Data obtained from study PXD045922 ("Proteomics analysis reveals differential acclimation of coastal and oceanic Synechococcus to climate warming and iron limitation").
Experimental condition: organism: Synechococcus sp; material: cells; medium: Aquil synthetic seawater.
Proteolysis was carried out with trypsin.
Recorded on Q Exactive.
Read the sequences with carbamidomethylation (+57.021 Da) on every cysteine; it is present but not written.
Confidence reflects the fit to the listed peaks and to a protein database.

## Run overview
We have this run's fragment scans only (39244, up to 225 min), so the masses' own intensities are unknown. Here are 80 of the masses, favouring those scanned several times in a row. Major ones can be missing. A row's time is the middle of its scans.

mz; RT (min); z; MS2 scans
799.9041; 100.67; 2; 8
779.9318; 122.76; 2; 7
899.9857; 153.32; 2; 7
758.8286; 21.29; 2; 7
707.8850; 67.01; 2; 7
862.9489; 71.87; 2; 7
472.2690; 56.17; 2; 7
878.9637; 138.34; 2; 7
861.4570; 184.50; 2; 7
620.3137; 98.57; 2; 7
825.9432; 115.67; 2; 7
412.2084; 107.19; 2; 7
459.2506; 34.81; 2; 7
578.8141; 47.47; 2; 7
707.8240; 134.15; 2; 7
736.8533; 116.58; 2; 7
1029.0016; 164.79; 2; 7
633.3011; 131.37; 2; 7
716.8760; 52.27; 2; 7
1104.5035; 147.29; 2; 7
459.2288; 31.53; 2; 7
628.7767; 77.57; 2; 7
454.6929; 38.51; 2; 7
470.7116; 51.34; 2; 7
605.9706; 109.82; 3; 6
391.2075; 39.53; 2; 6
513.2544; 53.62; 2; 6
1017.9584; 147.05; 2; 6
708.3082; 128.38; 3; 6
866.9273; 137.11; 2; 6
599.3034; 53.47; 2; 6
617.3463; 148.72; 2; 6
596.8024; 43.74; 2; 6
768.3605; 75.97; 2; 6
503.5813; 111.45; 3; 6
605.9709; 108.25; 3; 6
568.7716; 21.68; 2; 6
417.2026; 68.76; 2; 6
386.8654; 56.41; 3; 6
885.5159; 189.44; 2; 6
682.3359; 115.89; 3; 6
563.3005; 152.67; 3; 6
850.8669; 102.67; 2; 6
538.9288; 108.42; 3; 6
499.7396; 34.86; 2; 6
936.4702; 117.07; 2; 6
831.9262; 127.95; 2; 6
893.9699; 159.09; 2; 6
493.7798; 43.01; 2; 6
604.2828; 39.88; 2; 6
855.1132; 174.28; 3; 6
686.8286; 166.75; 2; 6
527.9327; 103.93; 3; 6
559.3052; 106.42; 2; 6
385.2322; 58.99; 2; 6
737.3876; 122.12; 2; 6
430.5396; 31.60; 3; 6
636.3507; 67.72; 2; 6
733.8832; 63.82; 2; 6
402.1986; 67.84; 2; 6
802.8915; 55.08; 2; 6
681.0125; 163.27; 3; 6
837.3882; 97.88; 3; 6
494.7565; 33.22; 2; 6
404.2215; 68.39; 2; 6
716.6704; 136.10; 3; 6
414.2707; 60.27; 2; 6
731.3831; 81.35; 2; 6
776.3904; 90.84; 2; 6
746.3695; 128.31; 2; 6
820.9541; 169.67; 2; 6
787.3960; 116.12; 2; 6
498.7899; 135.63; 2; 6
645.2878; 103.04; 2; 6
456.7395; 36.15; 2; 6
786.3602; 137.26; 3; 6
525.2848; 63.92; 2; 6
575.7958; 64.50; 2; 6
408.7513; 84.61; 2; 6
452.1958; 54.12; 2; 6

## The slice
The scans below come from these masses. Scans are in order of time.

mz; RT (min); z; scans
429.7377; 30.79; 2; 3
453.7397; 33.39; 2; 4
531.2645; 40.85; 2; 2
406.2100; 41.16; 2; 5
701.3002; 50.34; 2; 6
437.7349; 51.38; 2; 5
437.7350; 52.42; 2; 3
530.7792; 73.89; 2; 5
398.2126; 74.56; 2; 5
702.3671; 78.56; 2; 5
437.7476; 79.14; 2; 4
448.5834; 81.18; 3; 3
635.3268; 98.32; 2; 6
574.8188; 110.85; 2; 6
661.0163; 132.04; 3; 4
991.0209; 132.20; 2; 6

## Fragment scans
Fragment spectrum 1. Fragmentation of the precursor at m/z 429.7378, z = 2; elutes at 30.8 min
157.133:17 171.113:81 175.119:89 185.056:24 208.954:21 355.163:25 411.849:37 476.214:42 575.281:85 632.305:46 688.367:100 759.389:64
Ion assignments: 175.119 [y1 +R] | 476.214 [y4 +EGD] | 575.281 [y5 +V] | 688.367 [y6 +I] | 759.389 [y7 +A] | 171.113 [b2 +VA]
Call: VAIVEGDR 99%

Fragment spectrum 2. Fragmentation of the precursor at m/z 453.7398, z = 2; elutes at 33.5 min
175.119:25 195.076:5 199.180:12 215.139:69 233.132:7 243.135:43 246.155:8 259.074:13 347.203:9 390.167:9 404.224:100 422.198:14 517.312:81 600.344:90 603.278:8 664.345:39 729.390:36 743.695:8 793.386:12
Ion assignments: 175.119 [y1 +R] | 246.155 [y2 +A] | 347.203 [y3 +T] | 404.224 [y4 +G] | 517.312 [y5 +L] | 664.345 [y6 +M(ox)] | 793.386 [y7 +E] | 243.135 [b2 +IE] | 390.167 [b3 +M(ox)] | 600.344 [y6-64] | 729.390 [y7-64] | 215.139 [a2]
Call: IEM(ox)LGTAR 50%; LEM(ox)LGTAR 50%
These differ only by I and L, which have the same mass.

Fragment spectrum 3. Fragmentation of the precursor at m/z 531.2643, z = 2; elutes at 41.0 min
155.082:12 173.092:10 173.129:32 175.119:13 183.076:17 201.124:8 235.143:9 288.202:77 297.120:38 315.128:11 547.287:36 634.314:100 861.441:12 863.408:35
Ion assignments: 175.119 [y1 +R] | 288.202 [y2 +L] | 547.287 [y5 +GSD] | 634.314 [y6 +S] | 861.441 [y8 +NL] | 315.128 [b3 +EAN] | 183.076 [b2-18] | 297.120 [b3-18] | 173.092 [a2] | 173.129 [int(LS-28)] | 201.124 [int(LS)]
Call: EANLSGSDLR 99%

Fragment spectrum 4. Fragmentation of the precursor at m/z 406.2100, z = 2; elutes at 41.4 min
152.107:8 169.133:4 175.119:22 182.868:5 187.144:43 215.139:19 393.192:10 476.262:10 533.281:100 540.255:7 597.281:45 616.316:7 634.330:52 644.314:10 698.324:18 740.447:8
Ion assignments: 175.119 [y1 +R] | 393.192 [y3 +AM(ox)] | 540.255 [y4 +F] | 597.281 [y5 +G] | 698.324 [y6 +T] | 215.139 [b2 +LT] | 476.262 [y4-64] | 533.281 [y5-64] | 634.330 [y6-64] | 187.144 [a2]
Call: LTGFAM(ox)R 99%

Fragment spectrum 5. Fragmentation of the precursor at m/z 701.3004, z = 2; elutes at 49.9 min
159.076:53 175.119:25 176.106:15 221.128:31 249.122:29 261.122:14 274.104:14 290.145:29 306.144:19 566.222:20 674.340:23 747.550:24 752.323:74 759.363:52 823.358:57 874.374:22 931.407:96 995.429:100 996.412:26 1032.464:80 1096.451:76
Ion assignments: 175.119 [y1 +R] | 290.145 [y2 +D] | 566.222 [y4 +M(ox)E] | 752.323 [y6 +SV] | 823.358 [y7 +A] | 1096.451 [y10 +TGD] | 159.076 [b2 +SA] | 306.144 [b3 +F] | 759.363 [y7-64] | 931.407 [y9-64] | 221.128 [int(FT-28)] | 249.122 [int(FT)] | 274.104 [int(TGD)]
Call: SAFTGDASVM(ox)EDR 99%

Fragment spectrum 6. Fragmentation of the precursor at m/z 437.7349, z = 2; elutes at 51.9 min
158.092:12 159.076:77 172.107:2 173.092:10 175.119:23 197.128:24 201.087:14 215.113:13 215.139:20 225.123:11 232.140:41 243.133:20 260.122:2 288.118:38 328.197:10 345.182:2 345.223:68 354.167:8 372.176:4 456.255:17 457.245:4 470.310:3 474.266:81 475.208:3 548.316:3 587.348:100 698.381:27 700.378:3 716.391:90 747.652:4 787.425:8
Ion assignments: 175.119 [y1 +R] | 232.140 [y2 +G] | 345.223 [y3 +I] | 474.266 [y4 +E] | 587.348 [y5 +L] | 716.391 [y6 +E] | 787.425 [y7 +A] | 159.076 [b2 +SA] | 288.118 [b3 +E] | 158.092 [y1-17] | 215.113 [y2-17] | 328.197 [y3-17] | 456.255 [y4-18] | 698.381 [y6-18] | 260.122 [a3] | 173.092 [int(AE-28)] | 201.087 [int(AE)] | 215.139 [int(EL-28)] | 225.123 [int(EL-18)] | 243.133 [int(EL)] | 354.167 [int(ELE-18)] | 372.176 [int(ELE)]
Call: SAELEIGR 99%

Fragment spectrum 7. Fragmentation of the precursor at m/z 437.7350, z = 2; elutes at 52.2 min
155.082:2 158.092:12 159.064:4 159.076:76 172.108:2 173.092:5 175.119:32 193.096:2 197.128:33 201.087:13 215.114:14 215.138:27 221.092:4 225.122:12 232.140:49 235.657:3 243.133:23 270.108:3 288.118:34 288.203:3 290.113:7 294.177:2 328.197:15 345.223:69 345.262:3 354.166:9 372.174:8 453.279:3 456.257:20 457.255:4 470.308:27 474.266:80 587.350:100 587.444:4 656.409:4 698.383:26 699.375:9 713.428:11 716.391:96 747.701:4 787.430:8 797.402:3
Same precursor as scan 6 and at about the same time. The peaks in common include that scan's b3, y1, y2, y3, y4, y5, y6 and y7.
Ion assignments: 175.119 [y1 +R] | 232.140 [y2 +G] | 345.223 [y3 +I] | 474.266 [y4 +E] | 587.350 [y5 +L] | 294.177 [y5^2] | 716.391 [y6 +E] | 787.430 [y7 +A] | 159.076 [b2 +SA] | 288.118 [b3 +E] | 158.092 [y1-17] | 215.114 [y2-17] | 328.197 [y3-17] | 456.257 [y4-18] | 698.383 [y6-18] | 270.108 [b3-18] | 173.092 [int(AE-28)] | 201.087 [int(AE)] | 215.138 [int(EL-28)] | 225.122 [int(EL-18)] | 243.133 [int(EL)] | 354.166 [int(ELE-18)] | 372.174 [int(ELE)]
Call: SAELEIGR 99%

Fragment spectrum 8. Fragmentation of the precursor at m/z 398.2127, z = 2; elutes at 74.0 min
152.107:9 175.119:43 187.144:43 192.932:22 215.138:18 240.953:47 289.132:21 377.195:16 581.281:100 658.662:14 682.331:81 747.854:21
Against scan 4, the neutral mass is about 15.99 Da lighter. The peaks in common include scan 4's b2 and y1. Shifted by that mass: that scan's y3 to 377.195, y5 to 581.281, y6 to 682.331.
Ion assignments: 175.119 [y1 +R] | 377.195 [y3 +AM] | 581.281 [y5 +GF] | 682.331 [y6 +T] | 215.138 [b2 +LT] | 289.132 [y2-17] | 187.144 [a2]
Call: LTGFAMR 99%

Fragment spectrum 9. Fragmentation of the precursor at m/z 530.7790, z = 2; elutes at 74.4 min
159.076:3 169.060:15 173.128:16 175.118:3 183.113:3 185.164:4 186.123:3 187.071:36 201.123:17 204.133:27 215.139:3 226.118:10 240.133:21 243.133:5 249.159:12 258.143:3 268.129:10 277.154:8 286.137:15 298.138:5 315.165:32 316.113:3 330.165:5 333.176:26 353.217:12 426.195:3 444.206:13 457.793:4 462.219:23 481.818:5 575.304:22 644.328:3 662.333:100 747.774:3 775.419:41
Ion assignments: 204.133 [y2 +GK] | 333.176 [y3 +E] | 462.219 [y4 +E] | 575.304 [y5 +L] | 662.333 [y6 +S] | 775.419 [y7 +I] | 187.071 [b2 +EG] | 286.137 [b3 +V] | 186.123 [y2-18] | 315.165 [y3-18] | 444.206 [y4-18] | 644.328 [y6-18] | 169.060 [b2-18] | 268.129 [b3-18] | 159.076 [a2] | 258.143 [a3] | 173.128 [int(IS-28)] | 183.113 [int(IS-18)] | 201.123 [int(IS)] | 215.139 [int(LE-28)] | 243.133 [int(LE)] | 316.113 [int(EEG)] | 330.165 [int(SLE)]
Call: EGVISLEEGK 99%

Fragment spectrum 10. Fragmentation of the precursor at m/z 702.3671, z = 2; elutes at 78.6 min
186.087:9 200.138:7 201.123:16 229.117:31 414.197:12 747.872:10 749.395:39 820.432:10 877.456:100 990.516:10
Ion assignments: 749.395 [y6] | 820.432 [y7 +A] | 877.456 [y8 +G] | 229.117 [b2 +VE] | 414.197 [b4 +AN] | 201.123 [a2] | 186.087 [int(AN)]
Call: VEANIGAPQVSYR 90%

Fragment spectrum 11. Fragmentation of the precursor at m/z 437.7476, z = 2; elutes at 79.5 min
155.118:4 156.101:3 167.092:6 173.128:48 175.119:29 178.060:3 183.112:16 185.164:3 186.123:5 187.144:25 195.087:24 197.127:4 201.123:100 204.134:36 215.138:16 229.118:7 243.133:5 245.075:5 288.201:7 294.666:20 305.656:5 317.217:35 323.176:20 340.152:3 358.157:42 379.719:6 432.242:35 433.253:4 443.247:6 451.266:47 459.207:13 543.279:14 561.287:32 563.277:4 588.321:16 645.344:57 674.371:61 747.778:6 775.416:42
Ion assignments: 204.134 [y2 +GK] | 317.217 [y3 +L] | 432.242 [y4 +D] | 561.287 [y5 +E] | 674.371 [y6 +L] | 775.416 [y7 +T] | 201.123 [b2 +VT] | 443.247 [b4 +LE] | 186.123 [y2-18] | 543.279 [y5-18] | 183.112 [b2-18] | 173.128 [a2] | 187.144 [int(TL-28)] | 197.127 [int(TL-18)] | 215.138 [int(TL)] | 229.118 [int(DL)] | 243.133 [int(LE)] | 245.075 [int(ED)] | 340.152 [int(LED-18)] | 358.157 [int(LED)] | 459.207 [int(TLED)]
Call: VTLEDLGK 99%

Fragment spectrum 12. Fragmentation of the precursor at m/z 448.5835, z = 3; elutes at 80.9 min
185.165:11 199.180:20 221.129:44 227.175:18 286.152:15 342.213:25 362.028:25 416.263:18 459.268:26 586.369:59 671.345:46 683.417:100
Ion assignments: 416.263 [y3 +IQR] | 586.369 [y5 +GI] | 683.417 [y6 +P] | 342.213 [y6^2] | 227.175 [b2 +LI] | 286.152 [y2-17] | 199.180 [a2]
Call: LIESM(ox)APGIIQR 90%

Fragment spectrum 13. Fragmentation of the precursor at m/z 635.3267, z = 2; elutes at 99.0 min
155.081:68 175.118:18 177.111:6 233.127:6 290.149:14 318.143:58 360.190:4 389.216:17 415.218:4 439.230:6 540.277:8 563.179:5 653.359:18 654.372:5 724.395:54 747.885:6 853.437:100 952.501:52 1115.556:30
Ion assignments: 175.118 [y1 +R] | 439.230 [y3 +YT] | 540.277 [y4 +T] | 653.359 [y5 +L] | 724.395 [y6 +A] | 853.437 [y7 +E] | 952.501 [y8 +V] | 155.081 [b2 +GP] | 318.143 [b3 +Y] | 290.149 [a3] | 360.190 [int(PYV)] | 415.218 [int(EALT)]
Call: GPYVEALTYTR 99%

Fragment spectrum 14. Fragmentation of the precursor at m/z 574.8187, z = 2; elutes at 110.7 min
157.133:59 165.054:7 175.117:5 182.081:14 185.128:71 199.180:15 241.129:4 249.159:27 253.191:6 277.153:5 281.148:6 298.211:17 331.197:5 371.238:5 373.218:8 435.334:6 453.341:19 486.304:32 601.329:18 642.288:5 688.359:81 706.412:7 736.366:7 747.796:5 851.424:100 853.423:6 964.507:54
Ion assignments: 373.218 [y3 +TRP] | 486.304 [y4 +I] | 601.329 [y5 +D] | 688.359 [y6 +S] | 851.424 [y7 +Y] | 964.507 [y8 +L] | 185.128 [b2 +AL] | 298.211 [b3 +L] | 157.133 [a2] | 249.159 [int(LY-28)] | 277.153 [int(LY)] | 371.238 [int(ITR)]
Call: ALLYSDITRP 99%

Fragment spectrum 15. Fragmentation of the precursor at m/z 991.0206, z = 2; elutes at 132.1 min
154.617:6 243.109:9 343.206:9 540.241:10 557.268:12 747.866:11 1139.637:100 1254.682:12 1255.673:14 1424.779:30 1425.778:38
Ion assignments: 343.206 [y3 +PAR] | 1139.637 [y11] | 1254.682 [y12 +D] | 1424.779 [y14 +GL] | 557.268 [b5] | 540.241 [b5-17] | 243.109 [int(NQ)] | 1425.778 [y14 iso1]
Call: TNQNVGLDPETLALATPAR 60%

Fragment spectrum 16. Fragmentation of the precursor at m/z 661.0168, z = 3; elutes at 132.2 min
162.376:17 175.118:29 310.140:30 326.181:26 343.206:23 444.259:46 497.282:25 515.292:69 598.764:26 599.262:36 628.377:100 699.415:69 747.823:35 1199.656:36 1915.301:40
Ion assignments: 175.118 [y1 +R] | 343.206 [y3 +PA] | 444.259 [y4 +T] | 515.292 [y5 +A] | 628.377 [y6 +L] | 699.415 [y7 +A] | 326.181 [y3-17] | 497.282 [y5-18]
Call: TNQNVGLDPETLALATPAR 90%

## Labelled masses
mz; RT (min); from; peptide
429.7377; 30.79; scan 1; VAIVEGDR
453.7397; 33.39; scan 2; IEM(ox)LGTAR (I or L uncertain)
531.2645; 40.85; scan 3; EANLSGSDLR
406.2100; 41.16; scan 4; LTGFAM(ox)R
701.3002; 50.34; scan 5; SAFTGDASVM(ox)EDR
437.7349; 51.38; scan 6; SAELEIGR
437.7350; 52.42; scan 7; SAELEIGR
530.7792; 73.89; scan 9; EGVISLEEGK
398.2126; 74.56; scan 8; LTGFAMR
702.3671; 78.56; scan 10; VEANIGAPQVSYR
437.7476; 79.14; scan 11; VTLEDLGK
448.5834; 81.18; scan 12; LIESM(ox)APGIIQR
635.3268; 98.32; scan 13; GPYVEALTYTR
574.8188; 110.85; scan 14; ALLYSDITRP
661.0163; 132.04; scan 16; TNQNVGLDPETLALATPAR
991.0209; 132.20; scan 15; TNQNVGLDPETLALATPAR (uncertain)